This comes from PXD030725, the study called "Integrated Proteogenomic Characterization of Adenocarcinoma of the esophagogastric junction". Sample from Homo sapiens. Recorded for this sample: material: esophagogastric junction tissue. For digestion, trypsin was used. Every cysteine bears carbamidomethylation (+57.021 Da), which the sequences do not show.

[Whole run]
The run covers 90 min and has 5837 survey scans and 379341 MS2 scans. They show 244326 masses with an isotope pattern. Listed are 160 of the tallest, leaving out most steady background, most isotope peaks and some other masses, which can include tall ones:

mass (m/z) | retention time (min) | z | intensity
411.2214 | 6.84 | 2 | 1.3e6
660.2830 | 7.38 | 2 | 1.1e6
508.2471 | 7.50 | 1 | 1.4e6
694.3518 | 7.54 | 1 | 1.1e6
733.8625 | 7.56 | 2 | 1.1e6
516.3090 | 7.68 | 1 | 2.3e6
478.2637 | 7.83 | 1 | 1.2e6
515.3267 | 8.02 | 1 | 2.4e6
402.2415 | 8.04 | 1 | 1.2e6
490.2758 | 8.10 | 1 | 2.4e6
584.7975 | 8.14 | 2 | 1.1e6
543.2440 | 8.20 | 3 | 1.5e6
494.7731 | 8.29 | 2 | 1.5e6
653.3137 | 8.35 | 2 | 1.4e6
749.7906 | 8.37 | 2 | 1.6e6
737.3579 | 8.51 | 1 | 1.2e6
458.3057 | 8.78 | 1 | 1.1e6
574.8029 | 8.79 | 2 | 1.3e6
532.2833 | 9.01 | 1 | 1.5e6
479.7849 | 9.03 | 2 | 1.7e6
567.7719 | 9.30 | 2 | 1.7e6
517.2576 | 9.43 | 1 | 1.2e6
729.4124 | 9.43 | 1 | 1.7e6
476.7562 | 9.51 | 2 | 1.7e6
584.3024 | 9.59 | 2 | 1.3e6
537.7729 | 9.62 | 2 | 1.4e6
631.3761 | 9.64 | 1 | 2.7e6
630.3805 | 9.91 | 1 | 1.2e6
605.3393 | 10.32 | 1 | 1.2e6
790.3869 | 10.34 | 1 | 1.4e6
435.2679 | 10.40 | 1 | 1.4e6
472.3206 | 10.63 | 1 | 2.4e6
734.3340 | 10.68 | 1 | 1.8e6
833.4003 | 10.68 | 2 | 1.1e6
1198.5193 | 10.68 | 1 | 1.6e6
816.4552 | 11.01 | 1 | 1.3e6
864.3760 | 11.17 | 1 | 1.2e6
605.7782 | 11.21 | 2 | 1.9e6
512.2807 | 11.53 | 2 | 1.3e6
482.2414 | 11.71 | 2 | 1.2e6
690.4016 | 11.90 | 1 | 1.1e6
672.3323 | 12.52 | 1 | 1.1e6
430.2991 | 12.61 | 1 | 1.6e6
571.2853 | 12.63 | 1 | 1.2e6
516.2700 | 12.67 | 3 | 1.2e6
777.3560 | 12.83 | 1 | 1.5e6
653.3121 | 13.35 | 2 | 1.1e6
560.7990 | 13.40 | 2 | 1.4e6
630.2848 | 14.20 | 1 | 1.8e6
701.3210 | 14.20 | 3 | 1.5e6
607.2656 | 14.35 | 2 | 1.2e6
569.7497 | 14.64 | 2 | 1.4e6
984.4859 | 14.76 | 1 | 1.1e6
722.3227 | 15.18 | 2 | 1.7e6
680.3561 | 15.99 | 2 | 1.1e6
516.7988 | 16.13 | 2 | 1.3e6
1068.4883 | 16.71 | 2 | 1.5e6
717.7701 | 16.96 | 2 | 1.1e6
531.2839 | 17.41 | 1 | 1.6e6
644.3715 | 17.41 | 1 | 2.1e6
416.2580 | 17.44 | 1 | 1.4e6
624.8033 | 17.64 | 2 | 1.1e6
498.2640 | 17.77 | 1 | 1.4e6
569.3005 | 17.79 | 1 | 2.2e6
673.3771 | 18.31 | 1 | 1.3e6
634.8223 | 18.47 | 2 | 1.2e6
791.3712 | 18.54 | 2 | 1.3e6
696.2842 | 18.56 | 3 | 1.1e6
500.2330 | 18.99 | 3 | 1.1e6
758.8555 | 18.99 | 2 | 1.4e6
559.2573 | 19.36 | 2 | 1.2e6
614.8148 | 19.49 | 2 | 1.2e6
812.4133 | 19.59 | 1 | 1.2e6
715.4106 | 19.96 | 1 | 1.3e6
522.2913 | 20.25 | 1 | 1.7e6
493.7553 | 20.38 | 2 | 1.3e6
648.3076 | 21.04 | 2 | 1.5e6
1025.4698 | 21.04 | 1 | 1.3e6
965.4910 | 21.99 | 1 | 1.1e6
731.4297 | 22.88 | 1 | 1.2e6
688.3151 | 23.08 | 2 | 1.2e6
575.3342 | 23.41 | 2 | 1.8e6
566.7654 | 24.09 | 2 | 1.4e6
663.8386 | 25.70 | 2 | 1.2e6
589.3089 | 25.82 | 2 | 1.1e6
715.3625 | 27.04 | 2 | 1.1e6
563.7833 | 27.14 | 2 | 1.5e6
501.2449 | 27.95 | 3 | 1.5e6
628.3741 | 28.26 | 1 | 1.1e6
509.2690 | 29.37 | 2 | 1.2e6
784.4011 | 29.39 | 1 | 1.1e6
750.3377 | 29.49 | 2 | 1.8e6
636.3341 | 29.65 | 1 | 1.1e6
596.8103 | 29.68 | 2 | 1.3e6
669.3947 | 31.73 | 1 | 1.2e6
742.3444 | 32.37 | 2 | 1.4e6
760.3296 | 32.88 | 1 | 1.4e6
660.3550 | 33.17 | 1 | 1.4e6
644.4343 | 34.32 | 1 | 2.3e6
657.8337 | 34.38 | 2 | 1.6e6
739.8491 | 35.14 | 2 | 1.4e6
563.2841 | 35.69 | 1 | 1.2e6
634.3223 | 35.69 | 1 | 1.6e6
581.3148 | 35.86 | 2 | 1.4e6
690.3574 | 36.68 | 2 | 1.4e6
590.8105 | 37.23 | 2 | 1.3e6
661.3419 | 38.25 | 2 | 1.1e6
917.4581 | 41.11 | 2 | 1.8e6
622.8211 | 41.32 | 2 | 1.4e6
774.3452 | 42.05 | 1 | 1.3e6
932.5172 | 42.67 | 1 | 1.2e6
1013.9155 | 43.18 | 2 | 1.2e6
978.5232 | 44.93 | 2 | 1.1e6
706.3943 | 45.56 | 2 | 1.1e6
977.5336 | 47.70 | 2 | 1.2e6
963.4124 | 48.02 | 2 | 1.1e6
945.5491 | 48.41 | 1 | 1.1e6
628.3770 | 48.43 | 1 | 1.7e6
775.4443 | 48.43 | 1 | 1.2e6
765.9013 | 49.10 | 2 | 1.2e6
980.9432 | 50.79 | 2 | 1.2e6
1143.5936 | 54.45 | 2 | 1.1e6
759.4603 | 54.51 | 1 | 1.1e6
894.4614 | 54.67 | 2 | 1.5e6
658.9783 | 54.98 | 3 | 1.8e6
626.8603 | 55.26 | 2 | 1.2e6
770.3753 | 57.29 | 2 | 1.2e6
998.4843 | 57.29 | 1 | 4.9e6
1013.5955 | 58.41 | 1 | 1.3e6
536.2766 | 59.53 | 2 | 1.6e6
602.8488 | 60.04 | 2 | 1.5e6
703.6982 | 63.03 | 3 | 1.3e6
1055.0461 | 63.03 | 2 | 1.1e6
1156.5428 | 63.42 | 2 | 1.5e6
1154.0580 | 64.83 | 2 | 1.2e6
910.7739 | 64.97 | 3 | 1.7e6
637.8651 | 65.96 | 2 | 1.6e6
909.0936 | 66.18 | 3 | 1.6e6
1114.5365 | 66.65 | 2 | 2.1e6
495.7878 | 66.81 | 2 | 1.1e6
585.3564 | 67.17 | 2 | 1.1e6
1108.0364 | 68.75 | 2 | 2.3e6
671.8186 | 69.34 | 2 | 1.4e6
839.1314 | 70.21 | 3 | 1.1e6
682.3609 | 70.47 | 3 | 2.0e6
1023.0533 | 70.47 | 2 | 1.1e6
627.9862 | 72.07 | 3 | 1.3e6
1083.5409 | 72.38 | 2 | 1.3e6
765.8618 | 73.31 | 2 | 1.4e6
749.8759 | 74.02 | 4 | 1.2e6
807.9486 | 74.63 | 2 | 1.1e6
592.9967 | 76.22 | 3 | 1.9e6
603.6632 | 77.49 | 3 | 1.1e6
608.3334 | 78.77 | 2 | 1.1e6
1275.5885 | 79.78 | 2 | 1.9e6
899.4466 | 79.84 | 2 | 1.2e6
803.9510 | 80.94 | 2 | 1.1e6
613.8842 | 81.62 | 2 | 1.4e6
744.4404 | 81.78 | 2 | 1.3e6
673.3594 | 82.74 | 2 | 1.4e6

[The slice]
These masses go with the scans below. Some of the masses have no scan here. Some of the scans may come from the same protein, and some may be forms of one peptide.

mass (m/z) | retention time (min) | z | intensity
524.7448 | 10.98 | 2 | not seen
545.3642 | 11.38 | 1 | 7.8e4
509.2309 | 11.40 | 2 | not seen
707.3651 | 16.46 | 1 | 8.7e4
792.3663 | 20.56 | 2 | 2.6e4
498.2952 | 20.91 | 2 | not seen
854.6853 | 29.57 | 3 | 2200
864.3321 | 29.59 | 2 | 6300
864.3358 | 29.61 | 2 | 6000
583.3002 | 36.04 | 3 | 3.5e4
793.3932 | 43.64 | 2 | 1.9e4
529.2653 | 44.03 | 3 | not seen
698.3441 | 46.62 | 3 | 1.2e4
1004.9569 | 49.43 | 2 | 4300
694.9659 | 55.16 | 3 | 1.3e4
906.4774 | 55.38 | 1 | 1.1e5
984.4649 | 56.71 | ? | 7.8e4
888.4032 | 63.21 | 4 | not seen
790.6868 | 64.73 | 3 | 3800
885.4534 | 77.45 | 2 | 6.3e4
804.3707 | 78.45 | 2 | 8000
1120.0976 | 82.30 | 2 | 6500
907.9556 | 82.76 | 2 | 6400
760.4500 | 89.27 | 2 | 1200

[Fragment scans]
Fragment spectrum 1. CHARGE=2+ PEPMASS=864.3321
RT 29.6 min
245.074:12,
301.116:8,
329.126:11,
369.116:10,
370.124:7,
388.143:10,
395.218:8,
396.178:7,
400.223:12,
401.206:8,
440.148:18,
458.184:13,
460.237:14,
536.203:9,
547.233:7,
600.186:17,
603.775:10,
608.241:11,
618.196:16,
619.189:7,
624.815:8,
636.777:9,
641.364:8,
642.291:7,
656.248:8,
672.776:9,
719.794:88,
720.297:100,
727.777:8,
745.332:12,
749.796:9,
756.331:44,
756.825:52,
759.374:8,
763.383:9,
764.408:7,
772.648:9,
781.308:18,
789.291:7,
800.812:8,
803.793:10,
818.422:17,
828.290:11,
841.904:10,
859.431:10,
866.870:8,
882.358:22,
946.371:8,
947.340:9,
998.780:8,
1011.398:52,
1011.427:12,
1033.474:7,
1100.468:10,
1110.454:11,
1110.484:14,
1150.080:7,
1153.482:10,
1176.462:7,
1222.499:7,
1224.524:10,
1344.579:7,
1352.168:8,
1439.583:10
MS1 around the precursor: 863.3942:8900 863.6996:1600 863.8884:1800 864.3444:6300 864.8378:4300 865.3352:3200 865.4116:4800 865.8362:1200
First choice: ECPACVETGCAWCK (confidence 0.90)
From: Plexin-C1 (PLXNC1, O60486)
Peak identities: y12^2+ 13C at 720.297, y12^2+ at 719.794, y8 at 1011.398, y7 at 882.358, y6 at 781.308, b5-H2O at 600.186, b5 at 618.196, y9 at 1110.484, b7-H2O at 828.290, internal-CPA at 329.126, b3-H2O at 369.116, y4-NH3 at 547.233

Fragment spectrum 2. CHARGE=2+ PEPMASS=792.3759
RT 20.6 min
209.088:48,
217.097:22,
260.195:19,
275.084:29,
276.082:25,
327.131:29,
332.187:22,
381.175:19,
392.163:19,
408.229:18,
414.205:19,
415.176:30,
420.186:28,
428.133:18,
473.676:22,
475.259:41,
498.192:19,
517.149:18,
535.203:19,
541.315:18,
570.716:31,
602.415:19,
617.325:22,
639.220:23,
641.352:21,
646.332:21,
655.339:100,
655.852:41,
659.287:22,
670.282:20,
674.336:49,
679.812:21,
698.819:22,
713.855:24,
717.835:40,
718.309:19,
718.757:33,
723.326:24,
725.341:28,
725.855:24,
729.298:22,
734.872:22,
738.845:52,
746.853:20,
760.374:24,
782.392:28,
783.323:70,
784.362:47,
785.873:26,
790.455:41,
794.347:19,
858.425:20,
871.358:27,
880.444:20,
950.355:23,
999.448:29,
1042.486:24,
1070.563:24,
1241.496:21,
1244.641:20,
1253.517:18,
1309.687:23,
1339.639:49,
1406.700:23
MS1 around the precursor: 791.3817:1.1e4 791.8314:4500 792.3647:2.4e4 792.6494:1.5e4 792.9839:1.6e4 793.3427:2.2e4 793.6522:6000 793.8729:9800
First choice: CNPAASDHDTAIALK (confidence 0.90)
From: Plexin-C1 (PLXNC1, O60486)
Peak identities: y13^2+ at 655.339, b11^2+ at 570.716, b2 at 275.084, y10 at 1070.563, b9-H2O at 950.355, y13 at 1309.687, y14-NH3 at 1406.700, y13-H2O^2+ at 646.332, y2 at 260.195, b10^2+ at 535.203, b12 at 1253.517

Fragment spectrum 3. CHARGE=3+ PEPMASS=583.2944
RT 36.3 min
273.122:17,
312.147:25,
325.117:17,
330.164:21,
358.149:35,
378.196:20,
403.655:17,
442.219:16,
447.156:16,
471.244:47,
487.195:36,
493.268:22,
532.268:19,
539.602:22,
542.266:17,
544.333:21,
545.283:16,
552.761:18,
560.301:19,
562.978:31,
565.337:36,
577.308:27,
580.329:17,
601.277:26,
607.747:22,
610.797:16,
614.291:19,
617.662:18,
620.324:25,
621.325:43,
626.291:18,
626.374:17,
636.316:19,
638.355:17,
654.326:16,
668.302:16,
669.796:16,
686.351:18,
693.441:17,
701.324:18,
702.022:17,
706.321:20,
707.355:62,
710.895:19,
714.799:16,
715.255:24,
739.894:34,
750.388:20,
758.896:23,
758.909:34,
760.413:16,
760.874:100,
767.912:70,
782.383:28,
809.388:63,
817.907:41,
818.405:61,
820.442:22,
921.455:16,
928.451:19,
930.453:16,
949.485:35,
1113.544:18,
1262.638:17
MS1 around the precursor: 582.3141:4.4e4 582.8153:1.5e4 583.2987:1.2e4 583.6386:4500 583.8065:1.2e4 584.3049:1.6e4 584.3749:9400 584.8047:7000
First choice: LNTIGHYEISN(deam)GSTIK (confidence 0.75)
From: Plexin-C1 (PLXNC1, O60486), if the peptide is right
Peak identities: y14^2+ at 760.874, y15-NH3^2+ at 809.388, y7 at 707.355, y15^2+ 13C at 818.405, y15^2+ at 817.907, internal-GHYE at 487.195, internal-GHY at 358.149, y9 at 949.485, b7-NH3 at 782.383, y6 at 620.324, y8 at 820.442, internal-EIS at 330.164, b8 at 928.451

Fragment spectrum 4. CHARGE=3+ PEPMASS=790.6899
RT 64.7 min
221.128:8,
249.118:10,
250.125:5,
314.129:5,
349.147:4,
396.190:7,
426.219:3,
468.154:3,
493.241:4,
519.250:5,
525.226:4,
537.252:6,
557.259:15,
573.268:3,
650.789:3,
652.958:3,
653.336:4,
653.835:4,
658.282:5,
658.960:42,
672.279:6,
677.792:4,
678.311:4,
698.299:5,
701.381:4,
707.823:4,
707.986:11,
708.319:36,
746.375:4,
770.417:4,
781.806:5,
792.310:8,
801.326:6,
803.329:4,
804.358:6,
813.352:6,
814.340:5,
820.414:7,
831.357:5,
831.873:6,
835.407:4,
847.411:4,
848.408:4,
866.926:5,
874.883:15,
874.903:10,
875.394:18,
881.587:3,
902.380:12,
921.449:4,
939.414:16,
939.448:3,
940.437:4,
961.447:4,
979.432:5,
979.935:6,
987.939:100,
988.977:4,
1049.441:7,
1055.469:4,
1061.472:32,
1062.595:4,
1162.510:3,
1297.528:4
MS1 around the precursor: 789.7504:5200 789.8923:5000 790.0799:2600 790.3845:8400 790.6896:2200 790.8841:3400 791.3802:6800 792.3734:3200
First choice: TFFPESGGFTHIFTEDMHNR (confidence 0.99)
From: Plexin-C1 (PLXNC1, O60486)
Peak identities: y17^2+ at 987.939, y17^3+ at 658.960, y18^2+ at 1061.472, y16^2+ at 939.414, y4 at 557.259, y7 at 902.380, y18^3+ at 707.986, y15^2+ at 874.903, a2 at 221.128, y8 at 1049.441, b3 at 396.190, y5 at 672.279, y17-NH3^2+ 13C at 979.935, y6 at 801.326, y17-NH3^2+ at 979.432, y8^2+ at 525.226, internal-SGGF at 349.147, b4 at 493.241, y3 at 426.219

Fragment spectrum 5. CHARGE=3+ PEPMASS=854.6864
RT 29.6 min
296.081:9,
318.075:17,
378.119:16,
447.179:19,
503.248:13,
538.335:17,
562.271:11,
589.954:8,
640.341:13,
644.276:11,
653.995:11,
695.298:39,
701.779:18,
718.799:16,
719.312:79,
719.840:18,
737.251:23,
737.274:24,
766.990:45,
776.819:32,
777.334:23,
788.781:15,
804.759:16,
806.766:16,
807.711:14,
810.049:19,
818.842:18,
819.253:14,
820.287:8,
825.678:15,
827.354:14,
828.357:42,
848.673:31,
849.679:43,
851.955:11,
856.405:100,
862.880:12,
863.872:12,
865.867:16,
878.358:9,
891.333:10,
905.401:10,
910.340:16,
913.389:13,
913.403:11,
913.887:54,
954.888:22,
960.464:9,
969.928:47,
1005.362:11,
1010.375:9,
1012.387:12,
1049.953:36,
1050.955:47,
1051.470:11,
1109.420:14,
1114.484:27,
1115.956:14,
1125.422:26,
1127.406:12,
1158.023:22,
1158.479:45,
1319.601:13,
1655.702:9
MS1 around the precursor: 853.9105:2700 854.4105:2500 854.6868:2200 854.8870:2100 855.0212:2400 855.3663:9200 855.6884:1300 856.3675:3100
First choice: SCSECLTATDPHCGWCHSLQR (confidence 0.99)
From: Plexin-C1 (PLXNC1, O60486)
Peak identities: y11^2+ at 719.312, y16^2+ at 969.928, y17^2+ at 1049.953, y12^2+ at 776.819, p-H2O^3+ at 848.673, y18^2+ at 1114.484, b10 at 1125.422, b6 at 737.251, y13-NH3^2+ at 818.842, b14^2+ at 788.781, y13^2+ at 827.354, y5 at 640.341, y14^2+ at 862.880, y15^2+ at 913.403, b8-H2O at 891.333, b9 at 1010.375, b7-H2O at 820.287

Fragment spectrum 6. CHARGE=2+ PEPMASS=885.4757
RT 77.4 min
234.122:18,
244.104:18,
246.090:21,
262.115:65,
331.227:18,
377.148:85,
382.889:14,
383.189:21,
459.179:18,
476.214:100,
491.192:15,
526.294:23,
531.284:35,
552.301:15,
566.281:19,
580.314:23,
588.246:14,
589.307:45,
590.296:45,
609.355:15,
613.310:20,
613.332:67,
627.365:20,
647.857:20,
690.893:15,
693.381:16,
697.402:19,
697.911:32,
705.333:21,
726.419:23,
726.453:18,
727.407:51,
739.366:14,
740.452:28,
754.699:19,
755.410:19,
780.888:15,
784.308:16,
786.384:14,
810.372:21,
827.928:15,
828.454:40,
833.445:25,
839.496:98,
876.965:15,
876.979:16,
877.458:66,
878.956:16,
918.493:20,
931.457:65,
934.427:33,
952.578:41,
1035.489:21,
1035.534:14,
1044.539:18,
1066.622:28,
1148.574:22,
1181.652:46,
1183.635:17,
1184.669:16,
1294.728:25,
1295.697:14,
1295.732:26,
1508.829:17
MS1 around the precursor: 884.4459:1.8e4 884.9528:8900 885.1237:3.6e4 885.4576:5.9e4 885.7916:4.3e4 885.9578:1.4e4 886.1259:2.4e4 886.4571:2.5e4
First choice: NFDVIDNLIISHELK (confidence 0.99)
From: Plexin-C1 (PLXNC1, O60486)
Peak identities: b4 at 476.214, y7 at 839.496, b3 at 377.148, y5 at 613.332, b2 at 262.115, b8 at 931.457, y10 at 1181.652, b5 at 589.307, y8 at 952.578, y14^2+ at 828.454, y9 at 1066.622, y11 13C at 1295.732, y11 at 1294.728, y6 at 726.419, y4 at 526.294, y12^2+ at 697.402, b4-NH3 at 459.179, b9 at 1044.539, b2-H2O at 244.104, a2 at 234.122, y13 at 1508.829, p-NH3^2+ at 876.965

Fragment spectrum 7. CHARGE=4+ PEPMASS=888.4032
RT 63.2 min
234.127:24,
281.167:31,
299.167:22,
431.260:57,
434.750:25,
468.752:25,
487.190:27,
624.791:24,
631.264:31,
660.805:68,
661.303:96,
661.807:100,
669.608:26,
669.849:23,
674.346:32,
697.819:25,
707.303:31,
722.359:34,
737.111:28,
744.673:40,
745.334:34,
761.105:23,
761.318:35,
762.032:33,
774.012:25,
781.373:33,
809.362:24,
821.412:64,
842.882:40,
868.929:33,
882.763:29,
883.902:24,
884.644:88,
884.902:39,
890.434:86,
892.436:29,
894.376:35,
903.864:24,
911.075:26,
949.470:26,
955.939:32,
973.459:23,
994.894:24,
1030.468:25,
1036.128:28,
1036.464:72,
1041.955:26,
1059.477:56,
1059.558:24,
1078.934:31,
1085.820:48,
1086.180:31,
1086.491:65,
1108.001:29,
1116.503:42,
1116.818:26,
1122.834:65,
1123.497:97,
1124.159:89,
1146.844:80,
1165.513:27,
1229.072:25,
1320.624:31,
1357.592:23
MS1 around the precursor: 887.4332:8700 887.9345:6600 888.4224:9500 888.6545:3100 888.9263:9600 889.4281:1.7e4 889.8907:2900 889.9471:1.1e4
First choice: IANFTSDVEYSDDHCHLILPDSEAFQDVQGK (confidence 0.90)
From: Plexin-C1 (PLXNC1, O60486)
Peak identities: y12^2+ 13C2 at 661.807, b10-NH3 at 1123.497, y12^2+ 13C at 661.303, y16-NH3^2+ at 890.434, y12^2+ at 660.805, y29^3+ at 1122.834, y7 at 821.412, y4 at 431.260, b18^2+ at 1059.477, b29^3+ at 1116.503, y6 at 674.346, y12 at 1320.624, b16^3+ at 631.264, y8 at 892.436, p-H2O^4+ at 883.902, b3 at 299.167

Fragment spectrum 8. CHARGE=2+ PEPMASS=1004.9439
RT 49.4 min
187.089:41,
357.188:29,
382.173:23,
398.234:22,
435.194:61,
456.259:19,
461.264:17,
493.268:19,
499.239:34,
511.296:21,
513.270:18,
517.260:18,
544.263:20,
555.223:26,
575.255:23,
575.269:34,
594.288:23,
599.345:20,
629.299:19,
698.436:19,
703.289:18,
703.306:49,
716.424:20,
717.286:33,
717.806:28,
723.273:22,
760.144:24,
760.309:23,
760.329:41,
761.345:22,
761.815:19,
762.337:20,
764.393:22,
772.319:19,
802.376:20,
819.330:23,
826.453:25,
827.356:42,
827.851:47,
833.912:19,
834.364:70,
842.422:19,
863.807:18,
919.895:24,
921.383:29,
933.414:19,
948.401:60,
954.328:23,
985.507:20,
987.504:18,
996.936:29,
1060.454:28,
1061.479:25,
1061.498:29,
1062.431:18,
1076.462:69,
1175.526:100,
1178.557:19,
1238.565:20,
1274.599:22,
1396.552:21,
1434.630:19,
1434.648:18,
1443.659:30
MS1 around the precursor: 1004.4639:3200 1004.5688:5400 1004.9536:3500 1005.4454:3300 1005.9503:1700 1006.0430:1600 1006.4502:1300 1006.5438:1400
First choice: GLWMSCVVQSTGHMQCK (confidence 0.99)
From: Claudin-5 (CLDN5, O00501)
Peak identities: y10 at 1175.526, b7 at 834.364, y9 at 1076.462, y3 at 435.194, y8 at 948.401, y5 at 703.306, y6 at 760.329, b5 at 575.269, b6-H2O at 717.286, b13 at 1443.659, b3 at 357.188, b9 at 1061.498, y12^2+ at 717.806, y15^2+ at 919.895, y11 at 1274.599, y13^2+ at 761.345, y12 at 1434.630, b8 at 933.414, y11-NH3^2+ at 629.299

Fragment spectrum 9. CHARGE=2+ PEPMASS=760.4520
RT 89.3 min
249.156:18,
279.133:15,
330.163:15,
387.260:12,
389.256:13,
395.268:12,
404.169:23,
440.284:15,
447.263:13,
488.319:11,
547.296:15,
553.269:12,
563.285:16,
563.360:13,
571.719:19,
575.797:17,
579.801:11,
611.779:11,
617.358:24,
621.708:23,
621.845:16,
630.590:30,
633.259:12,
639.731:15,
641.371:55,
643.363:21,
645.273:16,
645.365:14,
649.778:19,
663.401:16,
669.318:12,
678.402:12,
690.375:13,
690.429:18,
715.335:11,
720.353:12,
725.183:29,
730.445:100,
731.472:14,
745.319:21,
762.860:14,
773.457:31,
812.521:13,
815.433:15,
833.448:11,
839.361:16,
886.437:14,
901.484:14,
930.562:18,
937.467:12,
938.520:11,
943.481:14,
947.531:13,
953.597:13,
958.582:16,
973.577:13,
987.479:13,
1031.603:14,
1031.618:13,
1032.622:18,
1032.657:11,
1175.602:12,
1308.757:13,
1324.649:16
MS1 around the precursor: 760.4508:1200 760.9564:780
First choice: LVYLTSILEVLTR (confidence 0.99)
From: Plexin-C1 (PLXNC1, O60486)
Peak identities: y6 at 730.445, y5 at 617.358, y8 at 930.562, y9 at 1031.603, y11-H2O^2+ at 645.365, y3 at 389.256, y4 at 488.319

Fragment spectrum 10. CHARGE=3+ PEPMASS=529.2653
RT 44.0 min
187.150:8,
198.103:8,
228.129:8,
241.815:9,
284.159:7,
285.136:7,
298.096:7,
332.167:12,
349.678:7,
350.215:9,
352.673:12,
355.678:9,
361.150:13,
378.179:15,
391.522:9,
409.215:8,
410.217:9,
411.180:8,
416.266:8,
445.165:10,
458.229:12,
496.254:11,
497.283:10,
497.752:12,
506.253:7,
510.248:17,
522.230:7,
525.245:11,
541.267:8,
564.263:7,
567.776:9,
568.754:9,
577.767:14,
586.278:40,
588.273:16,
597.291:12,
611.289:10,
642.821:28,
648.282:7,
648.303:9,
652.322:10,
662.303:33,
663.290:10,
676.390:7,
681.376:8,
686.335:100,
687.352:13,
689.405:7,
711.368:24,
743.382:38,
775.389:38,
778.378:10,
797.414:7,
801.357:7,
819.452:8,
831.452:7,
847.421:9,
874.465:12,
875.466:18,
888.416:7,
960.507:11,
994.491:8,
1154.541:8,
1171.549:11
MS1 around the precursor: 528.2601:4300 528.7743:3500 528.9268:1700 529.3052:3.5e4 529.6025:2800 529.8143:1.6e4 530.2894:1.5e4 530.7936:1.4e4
First choice: TLSLCHVIHFCAK (confidence 0.99)
From: Small ribosomal subunit protein mS29 (DAP3, P51398)
Peak identities: y11^2+ at 686.335, y9^2+ at 586.278, y6 at 775.389, y5 at 662.303, y10^2+ at 642.821, internal-LCHV at 510.248, y3 at 378.179, y9-NH3^2+ at 577.767, y3-NH3 at 361.150, y8-NH3^2+ at 497.752, y7 at 874.465, y9 at 1171.549, y4 at 525.245, internal-VIHF at 497.283, internal-HFC at 445.165, internal-HVI at 350.215, internal-LCH at 411.180, y8-NH3 at 994.491, b3-H2O at 284.159, internal-HF at 285.136, internal-CH at 298.096

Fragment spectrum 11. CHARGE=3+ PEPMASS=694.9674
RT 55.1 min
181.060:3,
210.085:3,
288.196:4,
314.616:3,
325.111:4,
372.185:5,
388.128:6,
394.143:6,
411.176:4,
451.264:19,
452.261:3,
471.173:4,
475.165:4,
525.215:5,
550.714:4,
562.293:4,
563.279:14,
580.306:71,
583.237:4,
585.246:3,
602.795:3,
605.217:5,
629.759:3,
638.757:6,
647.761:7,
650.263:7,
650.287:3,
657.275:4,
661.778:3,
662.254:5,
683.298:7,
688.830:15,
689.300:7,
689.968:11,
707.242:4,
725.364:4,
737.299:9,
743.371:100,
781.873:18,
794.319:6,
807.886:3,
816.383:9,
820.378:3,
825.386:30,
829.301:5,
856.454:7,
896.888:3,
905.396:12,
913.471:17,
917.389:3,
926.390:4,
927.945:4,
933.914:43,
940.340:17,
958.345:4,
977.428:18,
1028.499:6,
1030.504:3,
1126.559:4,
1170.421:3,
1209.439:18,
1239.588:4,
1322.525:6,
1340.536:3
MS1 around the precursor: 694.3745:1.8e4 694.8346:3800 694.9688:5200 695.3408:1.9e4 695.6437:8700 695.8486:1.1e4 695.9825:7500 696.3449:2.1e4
First choice: ESGCSWHGGPDGLYEYLR (confidence 0.99)
From: Aldehyde dehydrogenase family 16 member A1 (ALDH16A1, Q8IZ83)
Peak identities: y5 at 743.371, y4 at 580.306, y16^2+ at 933.914, y14^2+ at 825.386, y3 at 451.264, y17^2+ at 977.428, b12-H2O at 1209.439, y13^2+ at 781.873, y7 at 913.471, b9-H2O at 940.340, y12^2+ at 688.830, y9^2+ at 563.279, y15^2+ at 905.396, y14-H2O^2+ at 816.383, y6 at 856.454, p-NH3^3+ at 689.300, y8 at 1028.499, b13-H2O at 1322.525, y5^2+ at 372.185, b12-H2O^2+ at 605.217, b9 at 958.345, y5-H2O at 725.364, internal-SWH at 411.176, b6 at 707.242, y11 at 1239.588, y4-H2O at 562.293, y15-NH3^2+ at 896.888, b13 at 1340.536, b11 at 1170.421

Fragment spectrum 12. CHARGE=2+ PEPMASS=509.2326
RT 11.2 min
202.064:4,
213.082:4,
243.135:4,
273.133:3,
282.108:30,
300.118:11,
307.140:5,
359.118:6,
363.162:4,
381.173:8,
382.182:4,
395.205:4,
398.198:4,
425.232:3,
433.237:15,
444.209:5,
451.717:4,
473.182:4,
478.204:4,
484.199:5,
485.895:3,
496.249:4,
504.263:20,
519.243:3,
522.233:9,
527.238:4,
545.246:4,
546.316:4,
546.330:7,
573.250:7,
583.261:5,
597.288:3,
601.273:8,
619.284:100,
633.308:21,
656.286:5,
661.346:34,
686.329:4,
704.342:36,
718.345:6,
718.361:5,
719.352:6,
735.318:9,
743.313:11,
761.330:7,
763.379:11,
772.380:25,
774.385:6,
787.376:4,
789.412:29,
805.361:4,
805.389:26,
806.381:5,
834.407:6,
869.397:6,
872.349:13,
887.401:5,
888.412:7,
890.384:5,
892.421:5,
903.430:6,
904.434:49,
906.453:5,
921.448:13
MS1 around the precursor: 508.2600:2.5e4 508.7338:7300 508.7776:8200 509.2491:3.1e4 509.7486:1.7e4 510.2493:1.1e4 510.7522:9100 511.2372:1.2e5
First choice: DPSVPTGGCK (confidence 0.99)
From: Aldehyde dehydrogenase family 16 member A1 (ALDH16A1, Q8IZ83)
Peak identities: y6 at 619.284, b3-H2O at 282.108, y8 at 805.389, b3 at 300.118, y5 at 522.233, b4-H2O at 381.173, y6-H2O at 601.273, y2 at 307.140, y7 at 718.361, internal-PTGGC at 473.182, b5 at 496.249, y8-H2O at 787.376, y9^2+ at 451.717, b6 at 597.288

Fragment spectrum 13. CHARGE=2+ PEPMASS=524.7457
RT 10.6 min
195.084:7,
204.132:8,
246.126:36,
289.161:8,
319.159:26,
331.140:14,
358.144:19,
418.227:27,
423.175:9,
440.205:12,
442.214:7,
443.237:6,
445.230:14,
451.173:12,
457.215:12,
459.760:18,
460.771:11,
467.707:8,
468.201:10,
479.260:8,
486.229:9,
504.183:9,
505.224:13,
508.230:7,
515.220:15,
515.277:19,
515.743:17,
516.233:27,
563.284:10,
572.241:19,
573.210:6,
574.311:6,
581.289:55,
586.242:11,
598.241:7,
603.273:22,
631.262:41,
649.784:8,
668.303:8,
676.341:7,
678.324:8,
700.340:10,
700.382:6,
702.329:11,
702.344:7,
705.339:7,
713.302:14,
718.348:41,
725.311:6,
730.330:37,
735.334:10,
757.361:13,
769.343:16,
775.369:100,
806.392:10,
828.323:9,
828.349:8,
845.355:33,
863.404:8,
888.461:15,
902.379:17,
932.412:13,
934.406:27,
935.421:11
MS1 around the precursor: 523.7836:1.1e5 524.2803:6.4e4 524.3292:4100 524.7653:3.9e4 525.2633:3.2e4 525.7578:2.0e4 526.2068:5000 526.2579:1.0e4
First choice: CLGHYVN(deam)GK (confidence 0.99)
From: Aldehyde dehydrogenase family 16 member A1 (ALDH16A1, Q8IZ83)
Peak identities: y7 at 775.369, y5 at 581.289, y6 at 718.348, b5 at 631.262, b6 at 730.330, a2 at 246.126, b7 at 845.355, p-NH3^2+ at 516.233, y4 at 418.227, y3 at 319.159, p-H2O^2+ at 515.743, b8 at 902.379, y8 at 888.461, internal-HYVN(deam) at 515.220, b3 at 331.140, a4 at 440.205, internal-GHYV at 457.215, b4 at 468.201, b7-NH3 at 828.323, y2 at 204.132

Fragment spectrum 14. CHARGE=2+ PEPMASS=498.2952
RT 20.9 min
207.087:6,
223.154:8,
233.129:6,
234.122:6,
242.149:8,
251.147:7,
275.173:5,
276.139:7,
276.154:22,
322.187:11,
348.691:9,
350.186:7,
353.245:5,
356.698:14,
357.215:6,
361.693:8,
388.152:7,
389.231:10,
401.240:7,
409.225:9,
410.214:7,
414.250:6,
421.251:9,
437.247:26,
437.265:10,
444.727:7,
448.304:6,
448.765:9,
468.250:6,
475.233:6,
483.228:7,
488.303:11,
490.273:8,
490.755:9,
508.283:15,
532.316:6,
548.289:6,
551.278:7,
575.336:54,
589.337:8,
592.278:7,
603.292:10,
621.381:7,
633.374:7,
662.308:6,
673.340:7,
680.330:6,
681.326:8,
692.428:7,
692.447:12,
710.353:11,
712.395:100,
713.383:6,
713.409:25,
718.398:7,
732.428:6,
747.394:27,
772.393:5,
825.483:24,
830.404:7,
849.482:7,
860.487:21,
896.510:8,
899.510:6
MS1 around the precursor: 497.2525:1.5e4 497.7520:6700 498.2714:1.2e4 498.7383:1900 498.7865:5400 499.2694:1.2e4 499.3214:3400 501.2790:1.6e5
First choice: VAIHSVLEK (confidence 0.99)
From: Plexin-C1 (PLXNC1, O60486)
Peak identities: y6 at 712.395, y5 at 575.336, internal-IHSV at 437.247, y7 at 825.483, y2 at 276.154, b5 at 508.283, y6^2+ at 356.698, y4 at 488.303, internal-AIH at 322.187, y3 at 389.231, y8^2+ at 448.765, b4 at 421.251, b5-H2O at 490.273, y8 at 896.510, b6-H2O at 589.337, b8 at 849.482

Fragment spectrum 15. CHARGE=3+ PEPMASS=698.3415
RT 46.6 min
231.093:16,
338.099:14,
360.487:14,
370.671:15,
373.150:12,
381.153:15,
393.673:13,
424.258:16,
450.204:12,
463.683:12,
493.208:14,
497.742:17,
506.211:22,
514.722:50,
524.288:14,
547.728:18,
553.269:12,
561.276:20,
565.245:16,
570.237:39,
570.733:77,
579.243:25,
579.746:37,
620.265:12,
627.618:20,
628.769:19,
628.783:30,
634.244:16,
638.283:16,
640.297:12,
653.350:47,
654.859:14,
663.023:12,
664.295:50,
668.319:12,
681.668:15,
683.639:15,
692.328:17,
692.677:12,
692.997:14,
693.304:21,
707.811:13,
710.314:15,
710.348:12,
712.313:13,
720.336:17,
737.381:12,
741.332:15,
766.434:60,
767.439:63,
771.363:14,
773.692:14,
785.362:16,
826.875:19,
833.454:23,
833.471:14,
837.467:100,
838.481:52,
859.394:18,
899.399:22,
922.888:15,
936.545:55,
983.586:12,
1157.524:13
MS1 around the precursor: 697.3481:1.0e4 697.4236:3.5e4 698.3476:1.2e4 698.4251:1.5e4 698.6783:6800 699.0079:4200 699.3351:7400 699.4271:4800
First choice: KHENEFNEEVALTEIYK (confidence 0.99)
From: Plexin-C1 (PLXNC1, O60486)
Peak identities: y7 at 837.467, b9-NH3^2+ at 570.733, y6 at 766.434, y8 at 936.545, b8^2+ at 514.722, b11^2+ at 664.295, y5 at 653.350, b9-H2O^2+ at 570.237, b10^2+ at 628.783, b9^2+ at 579.243, b8-NH3^2+ at 506.211, b7 at 899.399, b14-H2O^2+ at 826.875, p-H2O^3+ at 692.328, b6 at 785.362, b5 at 638.283, internal-HEN at 381.153, y9-H2O^2+ at 524.288, b13^2+ at 771.363, p-NH3^3+ at 692.677, b10-NH3^2+ at 620.265, b7^2+ at 450.204

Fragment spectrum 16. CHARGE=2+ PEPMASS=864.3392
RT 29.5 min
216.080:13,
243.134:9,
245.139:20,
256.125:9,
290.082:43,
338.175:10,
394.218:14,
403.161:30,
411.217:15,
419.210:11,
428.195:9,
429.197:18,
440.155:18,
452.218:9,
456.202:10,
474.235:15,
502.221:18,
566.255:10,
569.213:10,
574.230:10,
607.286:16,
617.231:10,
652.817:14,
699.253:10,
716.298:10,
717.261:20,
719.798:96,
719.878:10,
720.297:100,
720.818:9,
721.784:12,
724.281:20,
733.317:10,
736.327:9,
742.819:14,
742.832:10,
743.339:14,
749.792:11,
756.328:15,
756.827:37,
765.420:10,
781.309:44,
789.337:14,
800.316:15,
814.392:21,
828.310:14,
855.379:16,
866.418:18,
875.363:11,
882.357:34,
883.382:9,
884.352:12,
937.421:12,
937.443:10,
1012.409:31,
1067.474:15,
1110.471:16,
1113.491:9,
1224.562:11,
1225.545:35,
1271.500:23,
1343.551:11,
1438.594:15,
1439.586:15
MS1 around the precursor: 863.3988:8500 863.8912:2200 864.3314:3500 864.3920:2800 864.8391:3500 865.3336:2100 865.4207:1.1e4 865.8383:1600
Same precursor as scan 1 and at about the same time. The peaks in common include scan 1's y6, y7, y9 and y12^2+.
First choice: ECPACVETGCAWCK (confidence 0.90)
From: Plexin-C1 (PLXNC1, O60486)
Peak identities: y12^2+ 13C at 720.297, y12^2+ at 719.798, y6 at 781.309, b2 at 290.082, y7 at 882.357, b6 at 717.261, y5 at 724.281, b4-H2O at 440.155, y9 at 1110.471, y12 at 1438.594, y12 13C at 1439.586, b7-H2O at 828.310, b6-H2O at 699.253, internal-PACV at 428.195

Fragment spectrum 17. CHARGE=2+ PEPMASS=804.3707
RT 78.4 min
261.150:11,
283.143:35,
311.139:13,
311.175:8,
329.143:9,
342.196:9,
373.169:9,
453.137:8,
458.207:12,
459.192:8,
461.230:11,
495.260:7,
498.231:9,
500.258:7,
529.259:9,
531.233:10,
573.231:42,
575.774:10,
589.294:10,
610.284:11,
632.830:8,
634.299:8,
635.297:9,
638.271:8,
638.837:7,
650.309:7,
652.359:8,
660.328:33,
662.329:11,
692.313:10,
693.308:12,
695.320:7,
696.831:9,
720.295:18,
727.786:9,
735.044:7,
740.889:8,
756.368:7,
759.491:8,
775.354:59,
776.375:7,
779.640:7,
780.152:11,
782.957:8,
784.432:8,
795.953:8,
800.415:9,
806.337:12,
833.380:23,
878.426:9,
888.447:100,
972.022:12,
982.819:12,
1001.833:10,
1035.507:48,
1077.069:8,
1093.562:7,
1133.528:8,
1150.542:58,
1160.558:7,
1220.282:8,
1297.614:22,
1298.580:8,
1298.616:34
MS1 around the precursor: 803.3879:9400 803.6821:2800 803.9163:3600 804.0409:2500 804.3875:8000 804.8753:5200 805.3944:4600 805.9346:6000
First choice: YFFDFLDAQAENK (confidence 0.99)
From: Plexin-C1 (PLXNC1, O60486)
Peak identities: y8 at 888.447, y7 at 775.354, y10 at 1150.542, y9 at 1035.507, b4 at 573.231, a2 at 283.143, y11 13C at 1298.616, y6 at 660.328, b6 at 833.380, y11 at 1297.614, b5 at 720.295, b2 at 311.139, b3 at 458.207, y4 at 461.230, y10^2+ at 575.774, y5 at 589.294, internal-QAE at 329.143, y3-NH3 at 373.169, y10-NH3 at 1133.528

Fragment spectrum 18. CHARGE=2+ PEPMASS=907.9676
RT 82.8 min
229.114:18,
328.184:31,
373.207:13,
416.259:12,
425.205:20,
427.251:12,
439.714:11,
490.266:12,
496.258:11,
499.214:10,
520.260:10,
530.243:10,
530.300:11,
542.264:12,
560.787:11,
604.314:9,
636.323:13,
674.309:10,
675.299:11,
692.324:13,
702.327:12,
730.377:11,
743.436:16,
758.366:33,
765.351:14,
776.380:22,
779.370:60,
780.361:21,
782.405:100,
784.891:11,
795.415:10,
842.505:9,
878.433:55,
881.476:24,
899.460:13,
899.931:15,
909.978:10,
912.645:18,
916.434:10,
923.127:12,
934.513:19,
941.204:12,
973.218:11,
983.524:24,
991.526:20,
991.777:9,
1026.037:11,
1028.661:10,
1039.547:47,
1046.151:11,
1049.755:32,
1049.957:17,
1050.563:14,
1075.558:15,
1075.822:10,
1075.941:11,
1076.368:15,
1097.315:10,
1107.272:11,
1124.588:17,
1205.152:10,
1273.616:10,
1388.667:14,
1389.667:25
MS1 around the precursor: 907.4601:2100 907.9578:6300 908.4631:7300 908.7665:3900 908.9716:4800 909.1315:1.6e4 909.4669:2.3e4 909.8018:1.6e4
First choice: LDVVDSFGTVPFLDYK (confidence 0.90)
From: Plexin-C1 (PLXNC1, O60486)
Peak identities: y6 at 782.405, y9 at 1039.547, b7-H2O at 758.366, b3 at 328.184, y7 at 881.476, b7 at 776.380, y3 at 425.205, b2 at 229.114, y12 at 1388.667, p-NH3^2+ at 899.460, b4 at 427.251, y14-H2O^2+ at 784.891, b9-H2O at 916.434

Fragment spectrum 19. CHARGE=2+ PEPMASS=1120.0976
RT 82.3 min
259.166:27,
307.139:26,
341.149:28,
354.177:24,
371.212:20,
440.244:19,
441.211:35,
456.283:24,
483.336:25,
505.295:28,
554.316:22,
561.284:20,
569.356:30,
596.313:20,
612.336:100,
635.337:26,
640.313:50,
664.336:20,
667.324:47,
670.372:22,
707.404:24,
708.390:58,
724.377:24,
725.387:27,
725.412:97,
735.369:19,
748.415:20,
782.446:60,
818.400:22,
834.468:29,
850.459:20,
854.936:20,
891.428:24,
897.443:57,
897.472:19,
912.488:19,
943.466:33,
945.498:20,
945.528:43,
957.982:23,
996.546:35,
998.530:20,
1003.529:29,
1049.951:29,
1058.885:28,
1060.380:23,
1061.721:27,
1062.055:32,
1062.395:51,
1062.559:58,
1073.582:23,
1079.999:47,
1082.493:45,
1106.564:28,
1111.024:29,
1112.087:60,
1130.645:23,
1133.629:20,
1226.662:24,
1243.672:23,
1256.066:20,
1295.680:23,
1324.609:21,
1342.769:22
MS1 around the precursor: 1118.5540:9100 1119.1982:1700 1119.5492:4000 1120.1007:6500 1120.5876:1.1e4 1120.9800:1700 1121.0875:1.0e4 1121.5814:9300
First choice: LGQALELGYGLQVGTVWINAH (confidence 0.50)
From: Aldehyde dehydrogenase family 16 member A1 (ALDH16A1, Q8IZ83), if the peptide is right
Peak identities: b6 at 612.336, b7 at 725.412, b8 at 782.446, b7-NH3 at 708.390, y5 at 640.313, y9 at 996.546, y10-H2O at 1106.564, b7-H2O at 707.404, b12-NH3 at 1226.662, b12 at 1243.672, b9 at 945.498, y8 at 897.472

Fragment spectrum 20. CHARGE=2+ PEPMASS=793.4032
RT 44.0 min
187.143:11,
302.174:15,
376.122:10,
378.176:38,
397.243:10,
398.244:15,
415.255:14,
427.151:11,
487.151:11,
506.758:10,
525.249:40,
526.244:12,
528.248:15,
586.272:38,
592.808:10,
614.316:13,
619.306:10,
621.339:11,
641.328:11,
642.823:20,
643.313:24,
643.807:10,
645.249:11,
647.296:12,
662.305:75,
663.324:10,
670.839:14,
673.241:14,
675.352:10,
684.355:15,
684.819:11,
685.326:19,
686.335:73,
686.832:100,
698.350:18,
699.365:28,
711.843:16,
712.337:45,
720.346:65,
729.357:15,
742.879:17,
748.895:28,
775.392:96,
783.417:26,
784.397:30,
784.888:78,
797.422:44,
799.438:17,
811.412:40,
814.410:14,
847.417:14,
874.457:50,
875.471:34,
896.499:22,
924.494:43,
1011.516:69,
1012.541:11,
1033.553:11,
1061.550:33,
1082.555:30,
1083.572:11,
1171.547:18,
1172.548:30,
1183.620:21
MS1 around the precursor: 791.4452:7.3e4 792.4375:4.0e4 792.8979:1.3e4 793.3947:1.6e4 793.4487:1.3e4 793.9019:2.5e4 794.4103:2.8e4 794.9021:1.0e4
Same neutral mass as scan 10, in a different charge state and at about the same time. The peaks in common include scan 10's y4, y5, y6, y7, y9, y9^2+, y10^2+ and y11^2+.
First choice: TLSLCHVIHFCAK (confidence 0.99)
From: Small ribosomal subunit protein mS29 (DAP3, P51398)
Peak identities: y11^2+ 13C at 686.832, y6 at 775.392, p-NH3^2+ at 784.888, y5 at 662.305, y11^2+ at 686.335, y8 at 1011.516, b12^2+ at 720.346, y7 at 874.457, b6 at 712.337, b8 at 924.494, y4 at 525.249, b7 at 811.412, y9^2+ at 586.272, y3 at 378.176, b9 at 1061.550, p-H2O^2+ at 784.397, a7 at 783.417, a8 at 896.499, y10^2+ at 642.823, y9 at 1171.547, y12^2+ at 742.879, b3 at 302.174, b4 at 415.255, a2 at 187.143, a9 at 1033.553, b11^2+ at 684.819, b4-H2O at 397.243

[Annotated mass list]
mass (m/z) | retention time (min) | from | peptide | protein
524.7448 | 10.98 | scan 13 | CLGHYVN(deam)GK | ALDH16A1
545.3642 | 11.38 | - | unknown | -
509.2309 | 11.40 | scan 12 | DPSVPTGGCK | ALDH16A1
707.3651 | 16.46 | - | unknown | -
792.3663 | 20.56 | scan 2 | CNPAASDHDTAIALK | PLXNC1
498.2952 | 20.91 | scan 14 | VAIHSVLEK | PLXNC1
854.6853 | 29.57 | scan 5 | SCSECLTATDPHCGWCHSLQR | PLXNC1
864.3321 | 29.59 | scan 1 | ECPACVETGCAWCK | PLXNC1
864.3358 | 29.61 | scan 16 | ECPACVETGCAWCK | PLXNC1
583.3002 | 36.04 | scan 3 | LNTIGHYEISN(deam)GSTIK (uncertain) | PLXNC1, if the peptide is right
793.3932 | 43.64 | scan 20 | TLSLCHVIHFCAK | DAP3
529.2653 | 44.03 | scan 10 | TLSLCHVIHFCAK | DAP3
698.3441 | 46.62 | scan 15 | KHENEFNEEVALTEIYK | PLXNC1
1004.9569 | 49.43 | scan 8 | GLWMSCVVQSTGHMQCK | CLDN5
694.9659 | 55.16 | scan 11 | ESGCSWHGGPDGLYEYLR | ALDH16A1
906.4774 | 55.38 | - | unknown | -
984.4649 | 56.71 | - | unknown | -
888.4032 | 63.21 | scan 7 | IANFTSDVEYSDDHCHLILPDSEAFQDVQGK | PLXNC1
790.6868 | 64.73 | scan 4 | TFFPESGGFTHIFTEDMHNR | PLXNC1
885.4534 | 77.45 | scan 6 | NFDVIDNLIISHELK | PLXNC1
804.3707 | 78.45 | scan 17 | YFFDFLDAQAENK | PLXNC1
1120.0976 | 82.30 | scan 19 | LGQALELGYGLQVGTVWINAH (uncertain) | ALDH16A1, if the peptide is right
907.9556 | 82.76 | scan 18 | LDVVDSFGTVPFLDYK | PLXNC1
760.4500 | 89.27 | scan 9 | LVYLTSILEVLTR | PLXNC1

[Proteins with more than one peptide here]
- Scans 1, 2, 4, 5, 6, 7, 9, 14, 15, 16, 17 and 18: 11 peptides of Plexin-C1 (PLXNC1, O60486). These scans cover residues 194-208, 460-480, 597-610, 778-792, 1004-1019, 1025-1044, 1099-1111, 1306-1336, 1359-1367, 1386-1398 and 1510-1526 of its 1568 residues. Scan 3 may belong here too.
- Scans 11, 12 and 13: 3 peptides of Aldehyde dehydrogenase family 16 member A1 (ALDH16A1, Q8IZ83). These scans cover residues 39-47 and 459-486 of its 802 residues. Scan 19 may belong here too.